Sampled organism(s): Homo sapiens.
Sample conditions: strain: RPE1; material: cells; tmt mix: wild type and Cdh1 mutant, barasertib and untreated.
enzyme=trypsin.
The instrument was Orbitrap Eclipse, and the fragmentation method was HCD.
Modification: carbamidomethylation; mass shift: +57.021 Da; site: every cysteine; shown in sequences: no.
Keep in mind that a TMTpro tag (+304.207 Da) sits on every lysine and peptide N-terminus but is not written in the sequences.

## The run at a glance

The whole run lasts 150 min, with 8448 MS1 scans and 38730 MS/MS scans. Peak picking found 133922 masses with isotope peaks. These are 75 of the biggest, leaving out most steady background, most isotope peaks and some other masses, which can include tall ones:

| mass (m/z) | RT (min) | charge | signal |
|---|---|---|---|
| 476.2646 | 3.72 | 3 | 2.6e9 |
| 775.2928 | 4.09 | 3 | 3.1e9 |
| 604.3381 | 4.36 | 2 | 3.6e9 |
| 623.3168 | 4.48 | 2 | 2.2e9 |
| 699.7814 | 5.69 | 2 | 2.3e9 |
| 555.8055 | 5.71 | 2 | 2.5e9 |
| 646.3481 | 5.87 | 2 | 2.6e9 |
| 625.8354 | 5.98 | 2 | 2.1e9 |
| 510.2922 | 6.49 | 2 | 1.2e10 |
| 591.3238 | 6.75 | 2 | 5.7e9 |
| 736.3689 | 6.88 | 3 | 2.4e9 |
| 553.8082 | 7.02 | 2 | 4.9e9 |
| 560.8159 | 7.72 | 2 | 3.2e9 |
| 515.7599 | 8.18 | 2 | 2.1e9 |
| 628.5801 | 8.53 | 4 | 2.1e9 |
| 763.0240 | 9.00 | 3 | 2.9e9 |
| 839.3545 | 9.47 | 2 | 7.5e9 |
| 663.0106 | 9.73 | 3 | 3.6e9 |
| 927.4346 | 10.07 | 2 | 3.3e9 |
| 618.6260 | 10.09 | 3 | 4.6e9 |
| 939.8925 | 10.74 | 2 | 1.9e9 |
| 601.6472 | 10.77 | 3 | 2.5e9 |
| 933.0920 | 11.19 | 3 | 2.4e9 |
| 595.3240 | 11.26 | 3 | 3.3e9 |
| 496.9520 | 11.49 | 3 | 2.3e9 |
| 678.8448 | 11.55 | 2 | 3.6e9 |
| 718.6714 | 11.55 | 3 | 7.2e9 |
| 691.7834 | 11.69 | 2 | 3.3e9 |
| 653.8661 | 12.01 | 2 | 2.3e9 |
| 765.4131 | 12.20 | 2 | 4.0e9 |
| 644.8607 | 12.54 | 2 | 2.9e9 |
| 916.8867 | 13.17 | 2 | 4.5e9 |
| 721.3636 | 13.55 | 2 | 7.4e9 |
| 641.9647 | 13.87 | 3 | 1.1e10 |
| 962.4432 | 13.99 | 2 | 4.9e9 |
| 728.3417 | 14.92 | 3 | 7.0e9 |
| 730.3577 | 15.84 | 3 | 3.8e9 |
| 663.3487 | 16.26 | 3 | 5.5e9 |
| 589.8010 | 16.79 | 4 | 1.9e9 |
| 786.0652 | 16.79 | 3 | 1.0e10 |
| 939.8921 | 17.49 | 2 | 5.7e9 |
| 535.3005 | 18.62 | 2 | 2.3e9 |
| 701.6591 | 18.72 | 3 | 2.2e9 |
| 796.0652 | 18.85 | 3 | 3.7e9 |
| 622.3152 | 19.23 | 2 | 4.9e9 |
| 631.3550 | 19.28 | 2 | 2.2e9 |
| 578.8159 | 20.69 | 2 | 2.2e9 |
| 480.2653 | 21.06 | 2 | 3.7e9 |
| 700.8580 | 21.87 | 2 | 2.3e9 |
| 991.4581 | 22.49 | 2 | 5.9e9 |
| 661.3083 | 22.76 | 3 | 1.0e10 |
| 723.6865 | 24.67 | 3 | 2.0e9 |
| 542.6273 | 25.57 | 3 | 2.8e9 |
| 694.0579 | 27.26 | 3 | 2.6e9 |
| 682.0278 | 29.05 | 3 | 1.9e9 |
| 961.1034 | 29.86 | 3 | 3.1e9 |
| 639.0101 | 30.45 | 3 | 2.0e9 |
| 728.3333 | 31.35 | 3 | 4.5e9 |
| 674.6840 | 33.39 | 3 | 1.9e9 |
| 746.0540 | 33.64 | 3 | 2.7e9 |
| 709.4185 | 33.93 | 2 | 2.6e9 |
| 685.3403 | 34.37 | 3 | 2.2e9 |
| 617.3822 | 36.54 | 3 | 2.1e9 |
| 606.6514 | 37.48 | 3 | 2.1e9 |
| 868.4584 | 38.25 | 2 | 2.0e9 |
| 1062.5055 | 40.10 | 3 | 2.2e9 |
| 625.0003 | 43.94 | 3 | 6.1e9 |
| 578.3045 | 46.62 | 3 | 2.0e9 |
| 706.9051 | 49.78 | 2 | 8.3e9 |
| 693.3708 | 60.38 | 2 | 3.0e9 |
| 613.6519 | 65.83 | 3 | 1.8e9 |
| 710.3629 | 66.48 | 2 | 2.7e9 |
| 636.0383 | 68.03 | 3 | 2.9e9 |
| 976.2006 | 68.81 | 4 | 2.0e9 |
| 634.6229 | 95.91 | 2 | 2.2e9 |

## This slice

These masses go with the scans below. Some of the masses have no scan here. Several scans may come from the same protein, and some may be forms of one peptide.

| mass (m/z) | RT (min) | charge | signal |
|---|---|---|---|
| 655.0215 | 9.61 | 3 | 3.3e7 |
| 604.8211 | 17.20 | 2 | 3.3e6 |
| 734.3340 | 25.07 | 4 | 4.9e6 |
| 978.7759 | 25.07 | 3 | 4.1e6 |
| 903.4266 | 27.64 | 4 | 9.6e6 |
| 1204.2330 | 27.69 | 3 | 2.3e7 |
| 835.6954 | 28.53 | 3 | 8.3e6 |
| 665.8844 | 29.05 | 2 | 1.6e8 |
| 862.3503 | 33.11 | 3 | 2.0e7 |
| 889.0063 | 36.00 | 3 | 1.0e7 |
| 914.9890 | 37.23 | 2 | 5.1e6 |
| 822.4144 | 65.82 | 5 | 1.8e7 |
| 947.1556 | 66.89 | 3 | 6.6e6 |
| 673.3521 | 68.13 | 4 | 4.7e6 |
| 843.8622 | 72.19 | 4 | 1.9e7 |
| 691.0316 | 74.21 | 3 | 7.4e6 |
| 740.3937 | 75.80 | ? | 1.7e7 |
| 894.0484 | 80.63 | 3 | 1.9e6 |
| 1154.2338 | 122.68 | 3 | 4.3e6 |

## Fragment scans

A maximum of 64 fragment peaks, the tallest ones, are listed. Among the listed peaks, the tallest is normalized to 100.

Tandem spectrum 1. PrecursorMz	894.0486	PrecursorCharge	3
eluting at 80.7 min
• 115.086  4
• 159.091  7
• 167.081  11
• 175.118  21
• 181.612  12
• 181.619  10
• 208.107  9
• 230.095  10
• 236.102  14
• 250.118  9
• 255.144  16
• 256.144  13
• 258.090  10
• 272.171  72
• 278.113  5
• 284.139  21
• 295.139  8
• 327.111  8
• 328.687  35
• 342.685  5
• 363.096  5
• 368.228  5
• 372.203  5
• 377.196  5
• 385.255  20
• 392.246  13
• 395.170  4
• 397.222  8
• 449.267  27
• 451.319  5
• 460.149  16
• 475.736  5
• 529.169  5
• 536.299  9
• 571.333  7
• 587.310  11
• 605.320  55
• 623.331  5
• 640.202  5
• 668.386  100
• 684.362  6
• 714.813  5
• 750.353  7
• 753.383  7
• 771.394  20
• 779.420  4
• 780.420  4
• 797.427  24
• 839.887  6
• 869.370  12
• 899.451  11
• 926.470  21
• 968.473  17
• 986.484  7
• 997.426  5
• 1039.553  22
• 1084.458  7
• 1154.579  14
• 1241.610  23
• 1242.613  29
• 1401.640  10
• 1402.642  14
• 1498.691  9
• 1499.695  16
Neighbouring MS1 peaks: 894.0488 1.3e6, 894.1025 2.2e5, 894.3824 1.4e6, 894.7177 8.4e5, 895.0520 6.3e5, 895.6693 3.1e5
Best candidate: SGSS[Phospho]PS[Phospho]QSPCSDLEEPWLPR
Certainty: uncertain
Close rivals: SGSS[Phospho]PSQS[Phospho]PCSDLEEPWLPR - outside chance; SGSSPS[Phospho]QS[Phospho]PCSDLEEPWLPR - outside chance
Positional isomers that this scan does not fully resolve.
Annotation (best match): 159.09 = immonium W; 175.12 = y1; 230.10 = internal PC-CO; 255.14 = y2-NH3; 256.14 = internal PW-CO; 258.09 = internal PC; 272.17 = y2; 284.14 = internal PW; 363.10 = internal CSD; 368.23 = y3-NH3; 385.26 = y3; 392.25 = b1; 397.22 = internal PWL; 449.27 = b2; 460.15 = internal PCSD; 536.30 = b3; 571.33 = y4; 605.32 = b4-H3PO4; 668.39 = y5; 779.42 = y6-H2O; 797.43 = y6; 869.37 = b6-H3PO4; 926.47 = y7; 997.43 = b7-H3PO4; 1039.55 = y8; 1084.46 = b8-H3PO4; 1154.58 = y9; 1241.61 = y10; 1242.61 = y10 isotope; 1401.64 = y11; 1402.64 = y11 isotope; 1498.69 = y12

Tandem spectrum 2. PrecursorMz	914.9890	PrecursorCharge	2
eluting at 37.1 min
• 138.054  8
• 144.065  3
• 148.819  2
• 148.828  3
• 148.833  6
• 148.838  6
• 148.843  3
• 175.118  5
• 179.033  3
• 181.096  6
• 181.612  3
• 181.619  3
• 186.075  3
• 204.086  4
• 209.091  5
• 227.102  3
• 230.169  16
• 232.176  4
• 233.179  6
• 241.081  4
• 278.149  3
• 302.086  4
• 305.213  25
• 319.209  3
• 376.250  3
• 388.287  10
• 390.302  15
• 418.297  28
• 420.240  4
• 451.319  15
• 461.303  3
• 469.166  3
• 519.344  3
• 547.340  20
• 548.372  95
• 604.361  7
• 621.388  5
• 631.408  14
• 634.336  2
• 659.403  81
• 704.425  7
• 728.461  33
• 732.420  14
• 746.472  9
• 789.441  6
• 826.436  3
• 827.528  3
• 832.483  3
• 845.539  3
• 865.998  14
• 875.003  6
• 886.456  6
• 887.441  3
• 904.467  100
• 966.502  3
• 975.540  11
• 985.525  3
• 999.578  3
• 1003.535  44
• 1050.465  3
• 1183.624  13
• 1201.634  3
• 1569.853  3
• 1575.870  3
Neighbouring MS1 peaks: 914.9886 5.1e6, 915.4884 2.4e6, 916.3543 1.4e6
Best candidate: LEGQGDVPT[Phospho]PK
Certainty: secure
Annotation: 305.21 = cleaved tag; 390.30 = a1; 418.30 = b1; 451.32 = y1; 519.34 = a2; 547.34 = b2; 548.37 = y2; 604.36 = b3; 631.41 = y3-H3PO4; 704.43 = a4; 728.46 = y4-H3PO4; 732.42 = b4; 789.44 = b5; 826.44 = y4; 827.53 = y5-H3PO4; 866.00 = precursor-H3PO4++; 886.46 = b6-H2O; 887.44 = b6-NH3; 904.47 = b6; 975.54 = a7; 985.53 = b7-H2O; 999.58 = y7-H3PO4; 1003.54 = b7; 1183.62 = b9-H3PO4

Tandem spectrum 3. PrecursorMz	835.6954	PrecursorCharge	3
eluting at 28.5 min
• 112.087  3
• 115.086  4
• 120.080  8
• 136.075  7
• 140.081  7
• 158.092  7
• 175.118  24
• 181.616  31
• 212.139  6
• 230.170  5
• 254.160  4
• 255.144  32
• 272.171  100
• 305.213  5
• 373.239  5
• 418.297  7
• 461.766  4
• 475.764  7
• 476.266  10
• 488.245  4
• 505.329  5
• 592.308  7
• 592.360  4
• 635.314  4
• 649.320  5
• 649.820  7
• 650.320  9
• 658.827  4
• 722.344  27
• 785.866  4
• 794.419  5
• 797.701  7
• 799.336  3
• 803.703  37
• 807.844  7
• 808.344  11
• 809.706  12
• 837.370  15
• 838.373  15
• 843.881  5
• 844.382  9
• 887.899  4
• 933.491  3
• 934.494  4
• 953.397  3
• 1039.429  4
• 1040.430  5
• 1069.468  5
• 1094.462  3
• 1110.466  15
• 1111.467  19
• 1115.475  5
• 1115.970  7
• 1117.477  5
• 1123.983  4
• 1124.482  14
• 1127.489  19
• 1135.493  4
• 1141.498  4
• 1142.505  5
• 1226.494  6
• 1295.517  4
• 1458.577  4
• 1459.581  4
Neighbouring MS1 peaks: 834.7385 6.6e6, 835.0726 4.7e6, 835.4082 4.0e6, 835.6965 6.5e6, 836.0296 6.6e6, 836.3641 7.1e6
Best candidate: LSSSDRYS[Phospho]DASDDSFSEPR
Certainty: secure
Annotation: 112.09 = immonium R-NH3; 120.08 = immonium F; 136.08 = immonium Y; 158.09 = y1-NH3; 175.12 = y1; 254.16 = y2-H2O; 255.14 = y2-NH3; 272.17 = y2; 305.21 = cleaved tag; 418.30 = b1; 475.76 = b6++; 488.25 = y4; 505.33 = b2; 592.36 = b3; 635.31 = y5; 649.32 = b9-H3PO4++; 649.82 = b9-H3PO4++ isotope; 650.32 = b9-H3PO4++ 2nd isotope; 722.34 = y6; 785.87 = b12-H3PO4++; 794.42 = b5; 837.37 = y7; 838.37 = y7 isotope; 933.49 = b6-NH3; 1039.43 = y9; 1040.43 = y9 isotope; 1110.47 = y10; 1111.47 = y10 isotope

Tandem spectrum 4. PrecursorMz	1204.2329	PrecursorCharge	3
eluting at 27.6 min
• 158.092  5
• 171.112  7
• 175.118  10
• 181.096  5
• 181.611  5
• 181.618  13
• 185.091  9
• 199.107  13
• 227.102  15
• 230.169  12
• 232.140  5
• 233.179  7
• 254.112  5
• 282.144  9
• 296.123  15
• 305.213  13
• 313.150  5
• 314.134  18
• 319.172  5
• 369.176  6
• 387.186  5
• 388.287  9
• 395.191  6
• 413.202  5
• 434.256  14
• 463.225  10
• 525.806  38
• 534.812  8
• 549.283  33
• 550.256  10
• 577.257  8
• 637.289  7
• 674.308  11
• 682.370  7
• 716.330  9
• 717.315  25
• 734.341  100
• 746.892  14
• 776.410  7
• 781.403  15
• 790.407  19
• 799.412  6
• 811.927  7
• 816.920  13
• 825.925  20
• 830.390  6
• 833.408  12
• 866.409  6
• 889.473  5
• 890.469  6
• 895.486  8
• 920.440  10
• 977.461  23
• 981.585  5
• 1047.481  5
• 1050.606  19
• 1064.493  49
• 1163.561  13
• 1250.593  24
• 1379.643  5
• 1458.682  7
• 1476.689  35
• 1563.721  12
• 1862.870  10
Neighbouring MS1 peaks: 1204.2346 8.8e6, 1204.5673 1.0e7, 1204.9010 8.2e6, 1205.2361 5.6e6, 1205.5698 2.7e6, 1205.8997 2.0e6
Best candidate: EDKS[Phospho]PSEESAPTTSPESVSGSVPSSGSSGR
Certainty: probable
Annotation: 158.09 = y1-NH3; 171.11 = internal PT-CO; 175.12 = y1; 181.10 = internal PT-H2O; 185.09 = internal PS; 199.11 = internal PT; 227.10 = internal PE; 232.14 = y2; 296.12 = internal PSE-H2O; 305.21 = cleaved tag; 314.13 = internal PSE; 319.17 = y3; 387.19 = internal PTTS; 413.20 = internal PESV; 434.26 = b1; 463.23 = y5; 525.81 = b4-H3PO4++; 549.28 = b2; 550.26 = y6; 637.29 = y7; 682.37 = b7-H3PO4++; 716.33 = y8-H2O; 717.32 = y8-NH3; 734.34 = y8; 746.89 = b8-H3PO4++; 790.41 = b9-H3PO4++; 825.93 = b10-H3PO4++; 830.39 = b9-H2O++; 833.41 = y9; 920.44 = y10; 977.46 = y11; 981.59 = b3; 1050.61 = b4-H3PO4; 1064.49 = y12; 1163.56 = y13; 1250.59 = y14; 1379.64 = y15; 1458.68 = y16-H2O; 1476.69 = y16; 1563.72 = y17; 1862.87 = y20

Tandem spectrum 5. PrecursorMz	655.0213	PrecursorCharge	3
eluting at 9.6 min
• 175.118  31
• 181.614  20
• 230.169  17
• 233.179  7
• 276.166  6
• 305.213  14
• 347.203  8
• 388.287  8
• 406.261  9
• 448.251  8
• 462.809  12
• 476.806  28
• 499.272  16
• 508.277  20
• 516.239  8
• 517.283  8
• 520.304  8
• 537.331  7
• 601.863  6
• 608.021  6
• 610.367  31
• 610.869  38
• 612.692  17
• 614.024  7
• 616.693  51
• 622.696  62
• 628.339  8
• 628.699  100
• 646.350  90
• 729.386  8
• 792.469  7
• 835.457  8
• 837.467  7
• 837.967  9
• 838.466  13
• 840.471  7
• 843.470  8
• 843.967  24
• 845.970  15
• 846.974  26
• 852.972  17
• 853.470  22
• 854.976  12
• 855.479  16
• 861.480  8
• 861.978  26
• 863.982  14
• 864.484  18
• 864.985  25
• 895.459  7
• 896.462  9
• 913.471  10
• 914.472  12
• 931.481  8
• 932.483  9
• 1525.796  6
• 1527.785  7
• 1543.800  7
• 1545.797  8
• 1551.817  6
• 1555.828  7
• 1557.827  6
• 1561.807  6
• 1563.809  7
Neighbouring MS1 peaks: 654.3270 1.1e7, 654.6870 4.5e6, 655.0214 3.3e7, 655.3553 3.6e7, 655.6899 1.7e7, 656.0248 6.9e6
Best candidate: TNKPST[Phospho]PTTATR
Certainty: probable
Close rivals: TNKPS[Phospho]TPTTATR - outside chance
Positional isomers that this scan does not fully resolve.
Annotation (best match): 175.12 = y1; 276.17 = y2; 305.21 = cleaved tag; 347.20 = y3; 406.26 = b1; 448.25 = y4; 476.81 = b3++; 520.30 = b2; 610.37 = b6-H3PO4++; 610.87 = b6-H3PO4++ isotope; 628.34 = y6-H2O; 646.35 = y6; 729.39 = y7-H3PO4; 913.47 = y9-H3PO4

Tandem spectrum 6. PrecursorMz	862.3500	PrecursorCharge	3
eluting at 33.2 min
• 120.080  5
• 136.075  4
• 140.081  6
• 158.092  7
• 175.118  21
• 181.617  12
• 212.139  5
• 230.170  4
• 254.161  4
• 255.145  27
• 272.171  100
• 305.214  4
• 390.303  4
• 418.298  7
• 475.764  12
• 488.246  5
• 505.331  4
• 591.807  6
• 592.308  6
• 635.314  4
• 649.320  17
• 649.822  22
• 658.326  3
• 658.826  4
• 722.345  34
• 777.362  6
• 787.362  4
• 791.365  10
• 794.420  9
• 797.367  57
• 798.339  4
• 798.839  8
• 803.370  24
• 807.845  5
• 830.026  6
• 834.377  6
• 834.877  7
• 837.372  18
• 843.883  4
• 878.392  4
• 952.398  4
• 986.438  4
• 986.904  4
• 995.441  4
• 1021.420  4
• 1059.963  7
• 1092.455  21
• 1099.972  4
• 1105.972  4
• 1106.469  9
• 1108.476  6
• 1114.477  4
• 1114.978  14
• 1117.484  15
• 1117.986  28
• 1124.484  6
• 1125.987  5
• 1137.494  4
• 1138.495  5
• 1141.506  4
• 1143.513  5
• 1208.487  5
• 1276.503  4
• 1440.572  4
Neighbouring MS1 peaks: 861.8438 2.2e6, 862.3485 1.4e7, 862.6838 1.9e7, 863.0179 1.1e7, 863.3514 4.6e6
Compared with scan 3, this peptide measures about 79.96 Da heavier. Shared peaks include scan 3's b5, b6++, y1, y2, y4, y5, y6 and y7.
Best candidate: LSSSDRYS[Phospho]DAS[Phospho]DDSFSEPR
Certainty: secure
Annotation: 120.08 = immonium F; 136.08 = immonium Y; 158.09 = y1-NH3; 175.12 = y1; 254.16 = y2-H2O; 255.15 = y2-NH3; 272.17 = y2; 305.21 = cleaved tag; 390.30 = a1; 418.30 = b1; 475.76 = b6++; 488.25 = y4; 505.33 = b2; 591.81 = b8-H3PO4++; 592.31 = b8-H3PO4++ isotope; 635.31 = y5; 649.32 = b9-H3PO4++; 649.82 = b9-H3PO4++ isotope; 722.35 = y6; 794.42 = b5; 837.37 = y7; 952.40 = y8; 1021.42 = y9-H3PO4; 1092.46 = y10-H3PO4

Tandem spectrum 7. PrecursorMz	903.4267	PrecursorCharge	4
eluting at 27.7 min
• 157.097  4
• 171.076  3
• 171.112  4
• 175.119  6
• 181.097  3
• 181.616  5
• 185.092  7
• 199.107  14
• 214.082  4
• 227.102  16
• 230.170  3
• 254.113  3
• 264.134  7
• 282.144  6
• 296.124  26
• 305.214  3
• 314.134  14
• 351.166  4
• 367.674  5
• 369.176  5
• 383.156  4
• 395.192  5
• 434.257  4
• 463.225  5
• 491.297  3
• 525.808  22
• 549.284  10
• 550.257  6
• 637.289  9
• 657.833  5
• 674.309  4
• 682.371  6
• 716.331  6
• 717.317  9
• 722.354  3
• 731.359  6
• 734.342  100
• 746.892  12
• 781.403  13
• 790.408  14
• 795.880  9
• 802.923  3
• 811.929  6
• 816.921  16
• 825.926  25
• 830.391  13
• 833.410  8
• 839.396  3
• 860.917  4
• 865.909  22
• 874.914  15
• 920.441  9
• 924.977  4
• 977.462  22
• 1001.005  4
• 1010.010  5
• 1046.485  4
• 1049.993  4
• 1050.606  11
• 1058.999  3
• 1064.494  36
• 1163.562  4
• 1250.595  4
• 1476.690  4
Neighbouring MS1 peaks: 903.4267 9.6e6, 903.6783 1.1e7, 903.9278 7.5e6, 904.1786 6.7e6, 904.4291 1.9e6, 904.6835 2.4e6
Same neutral mass as scan 4, in a different charge state and at about the same time. Shared peaks include that scan's y8, y9, y10, y11, y12, y13, y14 and y16.
Best candidate: EDKS[Phospho]PSEESAPTTSPESVSGSVPSSGSSGR
Certainty: secure
Annotation: 157.10 = internal PS-CO; 171.11 = internal PT-CO; 175.12 = y1; 181.10 = internal PT-H2O; 185.09 = internal PS; 199.11 = internal PT; 227.10 = internal PE; 296.12 = internal PSE-H2O; 305.21 = cleaved tag; 314.13 = internal PSE; 367.67 = y8++; 434.26 = b1; 463.23 = y5; 491.30 = b3++; 525.81 = b4-H3PO4++; 549.28 = b2; 550.26 = y6; 637.29 = y7; 657.83 = b6-H2O++; 682.37 = b7-H3PO4++; 716.33 = y8-H2O; 717.32 = y8-NH3; 722.35 = b7-H2O++; 731.36 = b7++; 734.34 = y8; 746.89 = b8-H3PO4++; 790.41 = b9-H3PO4++; 795.88 = b8++; 825.93 = b10-H3PO4++; 830.39 = b9-H2O++; 833.41 = y9; 839.40 = b9++; 865.91 = b10-H2O++; 874.91 = b10++; 920.44 = y10; 924.98 = b12-H3PO4++; 977.46 = y11; 1046.49 = y12-H2O; 1050.61 = b4-H3PO4; 1059.00 = b14-H2O++; 1064.49 = y12; 1163.56 = y13; 1250.60 = y14; 1476.69 = y16

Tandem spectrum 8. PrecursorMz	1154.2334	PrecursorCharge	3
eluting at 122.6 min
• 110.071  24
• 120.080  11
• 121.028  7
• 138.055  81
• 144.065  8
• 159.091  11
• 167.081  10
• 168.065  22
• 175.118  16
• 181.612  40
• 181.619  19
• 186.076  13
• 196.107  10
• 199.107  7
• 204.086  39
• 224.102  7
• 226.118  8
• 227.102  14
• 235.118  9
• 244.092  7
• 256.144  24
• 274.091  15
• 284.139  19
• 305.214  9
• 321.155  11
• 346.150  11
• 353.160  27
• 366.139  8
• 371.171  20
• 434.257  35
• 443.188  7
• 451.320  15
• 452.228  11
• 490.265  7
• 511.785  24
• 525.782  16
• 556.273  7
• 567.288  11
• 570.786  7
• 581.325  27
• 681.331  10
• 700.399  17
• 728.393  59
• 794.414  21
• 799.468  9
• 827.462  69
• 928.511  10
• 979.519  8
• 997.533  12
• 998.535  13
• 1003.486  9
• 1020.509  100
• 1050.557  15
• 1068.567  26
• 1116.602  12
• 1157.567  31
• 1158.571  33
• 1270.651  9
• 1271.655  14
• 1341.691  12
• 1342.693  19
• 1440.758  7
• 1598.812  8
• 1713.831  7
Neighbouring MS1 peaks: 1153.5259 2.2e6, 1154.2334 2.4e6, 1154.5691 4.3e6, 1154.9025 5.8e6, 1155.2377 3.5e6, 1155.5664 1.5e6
Best candidate: EFFVTS[Phospho]APWSVIDQQAIHPELNGATYR
Certainty: favoured
Close rivals: EFFVTSAPWS[Phospho]VIDQQAIHPELNGATYR - outside chance
Positional isomers that this scan does not fully resolve.
Annotation (best match): 110.07 = immonium H; 120.08 = immonium F; 159.09 = immonium W; 175.12 = y1; 199.11 = internal PE-CO; 227.10 = internal PE; 235.12 = internal HP; 244.09 = internal DQ; 256.14 = internal PW-CO; 284.14 = internal PW; 305.21 = cleaved tag; 321.16 = y2-NH3; 353.16 = internal PWS-H2O; 371.17 = internal PWS; 434.26 = b1; 443.19 = internal DQQA; 567.29 = y5; 581.33 = b2; 681.33 = y6; 700.40 = a3; 728.39 = b3; 794.41 = y7; 799.47 = a4; 827.46 = b4; 928.51 = b5; 997.53 = b6-H3PO4; 998.54 = b6-H3PO4 isotope; 1003.49 = y9-NH3; 1020.51 = y9; 1068.57 = b7-H3PO4; 1157.57 = y10; 1158.57 = y10 isotope; 1270.65 = y11; 1341.69 = y12

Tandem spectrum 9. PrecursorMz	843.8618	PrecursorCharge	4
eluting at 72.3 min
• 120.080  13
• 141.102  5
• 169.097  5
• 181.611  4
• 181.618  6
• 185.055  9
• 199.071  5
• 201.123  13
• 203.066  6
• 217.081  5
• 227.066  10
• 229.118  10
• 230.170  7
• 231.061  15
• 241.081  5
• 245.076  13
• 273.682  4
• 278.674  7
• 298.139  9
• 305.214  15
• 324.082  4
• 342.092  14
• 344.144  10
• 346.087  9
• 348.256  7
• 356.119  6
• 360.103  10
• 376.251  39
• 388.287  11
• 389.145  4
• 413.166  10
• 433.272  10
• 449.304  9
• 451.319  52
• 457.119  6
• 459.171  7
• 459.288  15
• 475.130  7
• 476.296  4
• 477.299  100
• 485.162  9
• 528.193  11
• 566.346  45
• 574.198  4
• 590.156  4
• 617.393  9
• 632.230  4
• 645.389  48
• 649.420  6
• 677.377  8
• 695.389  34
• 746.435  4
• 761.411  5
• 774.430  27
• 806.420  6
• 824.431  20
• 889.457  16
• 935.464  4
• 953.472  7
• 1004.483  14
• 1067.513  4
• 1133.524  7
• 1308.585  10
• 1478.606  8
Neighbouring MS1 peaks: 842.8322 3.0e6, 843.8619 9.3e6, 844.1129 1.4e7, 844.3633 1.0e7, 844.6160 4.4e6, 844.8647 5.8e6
Best candidate: IQEFCEQHY[Phospho]HCAEGSQEECDK
Certainty: outside chance
Close rivals: IQEFCEQHYHCAEGS[Phospho]QEECDK - outside chance; IQEFCEQHY[Phospho]HCAEGSQECEDK - outside chance
Annotation (best match): 120.08 = immonium F; 305.21 = cleaved tag; 451.32 = y1; 566.35 = y2

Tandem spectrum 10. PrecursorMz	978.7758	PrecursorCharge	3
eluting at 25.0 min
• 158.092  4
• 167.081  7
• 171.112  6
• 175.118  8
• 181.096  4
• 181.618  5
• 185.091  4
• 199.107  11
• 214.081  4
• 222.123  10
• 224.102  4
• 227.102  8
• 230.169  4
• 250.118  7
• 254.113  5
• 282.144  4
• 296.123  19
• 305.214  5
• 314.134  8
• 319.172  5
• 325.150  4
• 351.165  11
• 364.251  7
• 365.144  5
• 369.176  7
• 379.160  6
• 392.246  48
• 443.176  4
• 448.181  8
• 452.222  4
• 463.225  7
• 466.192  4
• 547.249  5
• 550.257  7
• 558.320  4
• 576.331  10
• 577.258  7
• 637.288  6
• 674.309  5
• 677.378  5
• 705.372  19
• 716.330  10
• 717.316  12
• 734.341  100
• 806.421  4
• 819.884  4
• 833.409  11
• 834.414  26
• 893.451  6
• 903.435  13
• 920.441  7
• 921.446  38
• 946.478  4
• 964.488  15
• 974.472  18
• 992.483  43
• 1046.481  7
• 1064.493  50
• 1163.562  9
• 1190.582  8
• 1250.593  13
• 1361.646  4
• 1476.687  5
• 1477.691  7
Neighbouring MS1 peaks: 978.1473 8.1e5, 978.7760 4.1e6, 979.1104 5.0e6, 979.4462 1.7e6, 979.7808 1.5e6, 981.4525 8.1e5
Compared with scan 4, this peptide measures about 676.37 Da lighter. Shared peaks include that scan's y7, y8, y9, y10, y12, y13, y14 and y16.
Best candidate: SPSEESAPTTS[Phospho]PESVSGSVPSSGSSGR
Certainty: probable
Close rivals: SPSEESAPTT[Phospho]SPESVSGSVPSSGSSGR - outside chance
Positional isomers that this scan does not fully resolve.
Annotation (best match): 158.09 = y1-NH3; 167.08 = internal PS-H2O; 171.11 = internal PT-CO; 175.12 = y1; 181.10 = internal PT-H2O; 185.09 = internal PS; 199.11 = internal PT; 227.10 = internal PE; 296.12 = internal PSE-H2O; 305.21 = cleaved tag; 314.13 = internal PSE; 319.17 = y3; 364.25 = a1; 392.25 = b1; 443.18 = internal PSEE; 463.23 = y5; 550.26 = y6; 558.32 = b3-H2O; 576.33 = b3; 637.29 = y7; 677.38 = a4; 705.37 = b4; 716.33 = y8-H2O; 717.32 = y8-NH3; 734.34 = y8; 806.42 = a5; 833.41 = y9; 834.41 = b5; 893.45 = a6; 903.44 = b6-H2O; 920.44 = y10; 921.45 = b6; 964.49 = a7; 974.47 = b7-H2O; 992.48 = b7; 1046.48 = y12-H2O; 1064.49 = y12; 1163.56 = y13; 1190.58 = b9; 1250.59 = y14; 1476.69 = y16; 1477.69 = y16 isotope

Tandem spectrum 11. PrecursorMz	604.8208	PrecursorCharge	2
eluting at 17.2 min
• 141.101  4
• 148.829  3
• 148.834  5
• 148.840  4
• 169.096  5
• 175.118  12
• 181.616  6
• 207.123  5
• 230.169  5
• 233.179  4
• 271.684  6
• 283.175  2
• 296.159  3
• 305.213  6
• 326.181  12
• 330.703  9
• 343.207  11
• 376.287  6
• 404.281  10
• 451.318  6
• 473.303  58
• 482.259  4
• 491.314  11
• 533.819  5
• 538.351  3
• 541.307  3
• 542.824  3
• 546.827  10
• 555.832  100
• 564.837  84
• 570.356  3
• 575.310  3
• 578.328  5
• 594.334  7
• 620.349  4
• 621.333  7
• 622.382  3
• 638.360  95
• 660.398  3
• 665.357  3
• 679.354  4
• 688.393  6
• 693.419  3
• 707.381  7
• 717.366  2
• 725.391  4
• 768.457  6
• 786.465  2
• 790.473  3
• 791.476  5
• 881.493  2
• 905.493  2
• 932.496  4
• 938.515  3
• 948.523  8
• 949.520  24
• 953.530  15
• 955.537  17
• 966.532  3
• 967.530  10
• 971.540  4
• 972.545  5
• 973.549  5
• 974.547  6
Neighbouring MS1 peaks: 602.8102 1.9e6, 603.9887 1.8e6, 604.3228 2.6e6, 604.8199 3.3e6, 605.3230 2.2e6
Best candidate: VS[Phospho]PPTPAR
Certainty: secure
Annotation: 141.10 = internal PA-CO; 169.10 = internal PA; 175.12 = y1; 296.16 = internal PPT; 305.21 = cleaved tag; 326.18 = y3-NH3; 343.21 = y3; 376.29 = a1; 404.28 = b1; 473.30 = b2-H3PO4; 541.31 = y5; 555.83 = precursor-H3PO4++; 570.36 = b3-H3PO4; 620.35 = y6-H2O; 621.33 = y6-NH3; 638.36 = y6; 707.38 = y7-H3PO4; 768.46 = b5-H3PO4

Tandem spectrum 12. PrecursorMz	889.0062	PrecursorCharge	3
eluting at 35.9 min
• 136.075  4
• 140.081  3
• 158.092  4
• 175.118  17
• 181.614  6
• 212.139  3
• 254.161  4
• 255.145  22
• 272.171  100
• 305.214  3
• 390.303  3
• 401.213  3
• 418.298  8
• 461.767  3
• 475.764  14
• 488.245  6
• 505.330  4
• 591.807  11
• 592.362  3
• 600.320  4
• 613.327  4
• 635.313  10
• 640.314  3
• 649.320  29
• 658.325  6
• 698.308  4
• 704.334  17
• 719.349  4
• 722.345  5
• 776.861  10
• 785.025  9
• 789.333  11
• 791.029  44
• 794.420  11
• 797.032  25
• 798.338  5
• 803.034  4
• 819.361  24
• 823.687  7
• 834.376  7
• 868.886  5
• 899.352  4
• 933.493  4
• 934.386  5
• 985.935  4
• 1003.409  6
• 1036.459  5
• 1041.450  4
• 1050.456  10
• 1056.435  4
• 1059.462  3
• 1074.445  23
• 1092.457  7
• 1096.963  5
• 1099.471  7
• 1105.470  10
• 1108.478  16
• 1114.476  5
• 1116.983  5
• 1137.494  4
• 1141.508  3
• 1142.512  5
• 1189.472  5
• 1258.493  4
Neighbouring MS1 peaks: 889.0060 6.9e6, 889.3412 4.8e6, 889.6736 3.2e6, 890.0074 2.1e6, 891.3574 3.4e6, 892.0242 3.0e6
Relative to scan 6, the neutral mass is about 79.97 Da heavier. Shared peaks include that scan's b1, b2, b5, b6++, y1, y2, y4 and y5.
Best candidate: LSSSDRYS[Phospho]DAS[Phospho]DDS[Phospho]FSEPR
Certainty: secure
Annotation: 136.08 = immonium Y; 158.09 = y1-NH3; 175.12 = y1; 254.16 = y2-H2O; 255.15 = y2-NH3; 272.17 = y2; 305.21 = cleaved tag; 390.30 = a1; 401.21 = y3; 418.30 = b1; 475.76 = b6++; 488.25 = y4; 505.33 = b2; 591.81 = b8-H3PO4++; 592.36 = b3; 635.31 = y5; 649.32 = b9-H3PO4++; 698.31 = b9++; 704.33 = y6-H3PO4; 794.42 = b5; 819.36 = y7-H3PO4; 933.49 = b6-NH3; 934.39 = y8-H3PO4

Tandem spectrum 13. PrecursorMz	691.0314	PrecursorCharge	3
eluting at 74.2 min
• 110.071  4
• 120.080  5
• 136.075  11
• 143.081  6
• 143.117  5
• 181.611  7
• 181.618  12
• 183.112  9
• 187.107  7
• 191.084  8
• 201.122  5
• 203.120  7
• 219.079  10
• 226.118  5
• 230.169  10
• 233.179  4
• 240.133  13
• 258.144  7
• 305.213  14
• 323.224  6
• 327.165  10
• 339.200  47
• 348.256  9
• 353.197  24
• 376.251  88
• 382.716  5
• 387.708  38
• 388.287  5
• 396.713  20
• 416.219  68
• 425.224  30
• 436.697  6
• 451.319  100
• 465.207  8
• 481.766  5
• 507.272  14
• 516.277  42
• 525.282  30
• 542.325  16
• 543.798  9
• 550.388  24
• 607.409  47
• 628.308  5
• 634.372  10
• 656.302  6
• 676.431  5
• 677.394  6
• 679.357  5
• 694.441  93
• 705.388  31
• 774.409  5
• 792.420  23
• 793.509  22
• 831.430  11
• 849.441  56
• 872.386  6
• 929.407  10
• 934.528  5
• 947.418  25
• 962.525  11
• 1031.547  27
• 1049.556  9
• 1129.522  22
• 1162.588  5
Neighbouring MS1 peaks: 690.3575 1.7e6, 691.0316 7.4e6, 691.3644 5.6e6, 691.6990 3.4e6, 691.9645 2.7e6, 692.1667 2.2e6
Best candidate: APS[Phospho]YSGLSMVSGVK
Certainty: secure
Annotation: 136.08 = immonium Y; 183.11 = internal LS-H2O; 187.11 = internal VS; 191.08 = internal SM-CO; 201.12 = internal LS; 219.08 = internal SM; 240.13 = internal SGL-H2O; 258.14 = internal SGL; 305.21 = cleaved tag; 348.26 = a1; 376.25 = b1; 451.32 = y1; 542.33 = b3-H3PO4; 550.39 = y2; 607.41 = y3; 676.43 = y4-H2O; 694.44 = y4; 705.39 = b4-H3PO4; 792.42 = b5-H3PO4; 793.51 = y5; 849.44 = b6-H3PO4; 872.39 = b5-H2O; 929.41 = b6-H2O; 947.42 = b6; 962.53 = b7-H3PO4; 1049.56 = b8-H3PO4; 1129.52 = b8-H2O

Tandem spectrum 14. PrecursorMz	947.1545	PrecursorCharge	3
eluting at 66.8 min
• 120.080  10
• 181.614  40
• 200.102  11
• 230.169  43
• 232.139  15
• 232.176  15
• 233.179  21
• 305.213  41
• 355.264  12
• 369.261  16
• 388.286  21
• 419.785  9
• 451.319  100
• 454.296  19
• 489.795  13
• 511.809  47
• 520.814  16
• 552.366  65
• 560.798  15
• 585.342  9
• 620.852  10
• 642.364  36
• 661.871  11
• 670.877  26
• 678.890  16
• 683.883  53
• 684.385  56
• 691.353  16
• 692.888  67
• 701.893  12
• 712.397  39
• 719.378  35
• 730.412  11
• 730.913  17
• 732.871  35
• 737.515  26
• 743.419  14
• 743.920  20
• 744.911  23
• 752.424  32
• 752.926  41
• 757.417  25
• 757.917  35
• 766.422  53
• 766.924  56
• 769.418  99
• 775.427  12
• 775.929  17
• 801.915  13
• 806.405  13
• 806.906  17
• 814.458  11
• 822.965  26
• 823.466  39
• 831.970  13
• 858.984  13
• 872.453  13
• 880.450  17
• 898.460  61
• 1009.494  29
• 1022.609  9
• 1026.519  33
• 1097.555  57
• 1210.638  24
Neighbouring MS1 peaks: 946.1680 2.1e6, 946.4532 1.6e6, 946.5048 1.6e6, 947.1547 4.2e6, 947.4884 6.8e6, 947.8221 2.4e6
Best candidate: KTS[Phospho]DFNTFLAQEGCTK
Certainty: probable
Annotation: 120.08 = immonium F; 200.10 = internal AQ; 305.21 = cleaved tag; 369.26 = b1++; 419.79 = b2++; 451.32 = y1; 454.30 = b3-H3PO4++; 511.81 = b4-H3PO4++; 552.37 = y2; 560.80 = b4++; 585.34 = b5-H3PO4++; 642.36 = b6-H3PO4++; 691.35 = b6++; 692.89 = b7-H3PO4++; 712.40 = y3; 732.87 = b7-H2O++; 737.52 = b1; 766.42 = b8-H3PO4++; 766.92 = b8-H3PO4++ isotope; 769.42 = y4; 806.41 = b8-H2O++; 806.91 = b8-H2O++ isotope; 822.97 = b9-H3PO4++; 823.47 = b9-H3PO4++ isotope; 880.45 = y5-H2O; 898.46 = y5; 1009.49 = y6-NH3; 1022.61 = b4-H3PO4; 1026.52 = y6; 1097.56 = y7; 1210.64 = y8

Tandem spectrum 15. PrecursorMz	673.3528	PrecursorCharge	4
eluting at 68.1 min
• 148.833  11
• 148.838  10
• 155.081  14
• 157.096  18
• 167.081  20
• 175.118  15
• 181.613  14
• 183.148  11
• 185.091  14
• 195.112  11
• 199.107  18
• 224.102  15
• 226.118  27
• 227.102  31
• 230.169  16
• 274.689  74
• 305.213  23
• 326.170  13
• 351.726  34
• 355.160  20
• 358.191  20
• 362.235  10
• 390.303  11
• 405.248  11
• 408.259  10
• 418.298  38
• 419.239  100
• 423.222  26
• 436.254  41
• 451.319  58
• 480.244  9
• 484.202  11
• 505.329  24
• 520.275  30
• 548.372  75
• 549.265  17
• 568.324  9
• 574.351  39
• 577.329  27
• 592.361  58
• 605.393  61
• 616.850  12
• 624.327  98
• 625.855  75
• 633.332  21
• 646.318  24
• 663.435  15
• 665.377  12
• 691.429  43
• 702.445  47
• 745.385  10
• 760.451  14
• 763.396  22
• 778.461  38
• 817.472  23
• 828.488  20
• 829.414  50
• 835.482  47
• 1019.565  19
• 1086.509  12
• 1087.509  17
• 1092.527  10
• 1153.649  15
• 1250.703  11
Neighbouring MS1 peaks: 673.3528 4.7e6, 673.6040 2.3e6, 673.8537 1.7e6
Best candidate: unidentified

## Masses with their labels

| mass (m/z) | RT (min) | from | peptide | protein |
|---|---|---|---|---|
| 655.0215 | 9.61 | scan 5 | TNKPST[Phospho]PTTATR (site uncertain) | SPAST |
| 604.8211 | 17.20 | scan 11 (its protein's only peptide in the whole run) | VS[Phospho]PPTPAR | KAT8 (rests on one peptide) |
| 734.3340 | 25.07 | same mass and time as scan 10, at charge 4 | SPSEESAPTTS[Phospho]PESVSGSVPSSGSSGR (site uncertain) | RAD23A |
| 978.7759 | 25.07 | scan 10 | SPSEESAPTTS[Phospho]PESVSGSVPSSGSSGR (site uncertain) | RAD23A |
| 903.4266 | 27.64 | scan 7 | EDKS[Phospho]PSEESAPTTSPESVSGSVPSSGSSGR | RAD23A |
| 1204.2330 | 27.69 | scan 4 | EDKS[Phospho]PSEESAPTTSPESVSGSVPSSGSSGR | RAD23A |
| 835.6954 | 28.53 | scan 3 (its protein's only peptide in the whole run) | LSSSDRYS[Phospho]DASDDSFSEPR | CTPS2 (rests on one peptide) |
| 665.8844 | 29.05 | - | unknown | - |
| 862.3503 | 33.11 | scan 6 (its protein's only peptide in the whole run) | LSSSDRYS[Phospho]DAS[Phospho]DDSFSEPR | CTPS2 (rests on one peptide) |
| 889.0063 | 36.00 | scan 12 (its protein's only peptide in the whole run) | LSSSDRYS[Phospho]DAS[Phospho]DDS[Phospho]FSEPR | CTPS2 (rests on one peptide) |
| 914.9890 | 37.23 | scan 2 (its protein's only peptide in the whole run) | LEGQGDVPT[Phospho]PK | SUGT1 (rests on one peptide) |
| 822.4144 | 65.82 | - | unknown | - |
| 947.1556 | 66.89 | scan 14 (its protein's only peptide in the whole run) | KTS[Phospho]DFNTFLAQEGCTK | CHORDC1 (rests on one peptide) |
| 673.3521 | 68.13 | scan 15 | unknown | - |
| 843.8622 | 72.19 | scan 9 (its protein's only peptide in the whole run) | IQEFCEQHY[Phospho]HCAEGSQEECDK (only a guess) | TAT, if the peptide is right (rests on one peptide) |
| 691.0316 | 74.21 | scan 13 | APS[Phospho]YSGLSMVSGVK | SPAST |
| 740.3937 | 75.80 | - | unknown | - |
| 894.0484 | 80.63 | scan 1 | SGSS[Phospho]PS[Phospho]QSPCSDLEEPWLPR (site uncertain) | NHSL1 (or a close relative) |
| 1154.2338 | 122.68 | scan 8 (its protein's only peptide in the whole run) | EFFVTS[Phospho]APWSVIDQQAIHPELNGATYR (site uncertain) | CTBP2 (rests on one peptide) |

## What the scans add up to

- Scans 4, 7 and 10: 2 peptides of UV excision repair protein RAD23 homolog A (RAD23A, P54725). These scans cover residues 120-149 of its 363 residues.
- Scans 5 and 13: 2 peptides of Spastin (SPAST, Q9UBP0). These scans cover residues 266-279 and 298-309 of its 616 residues.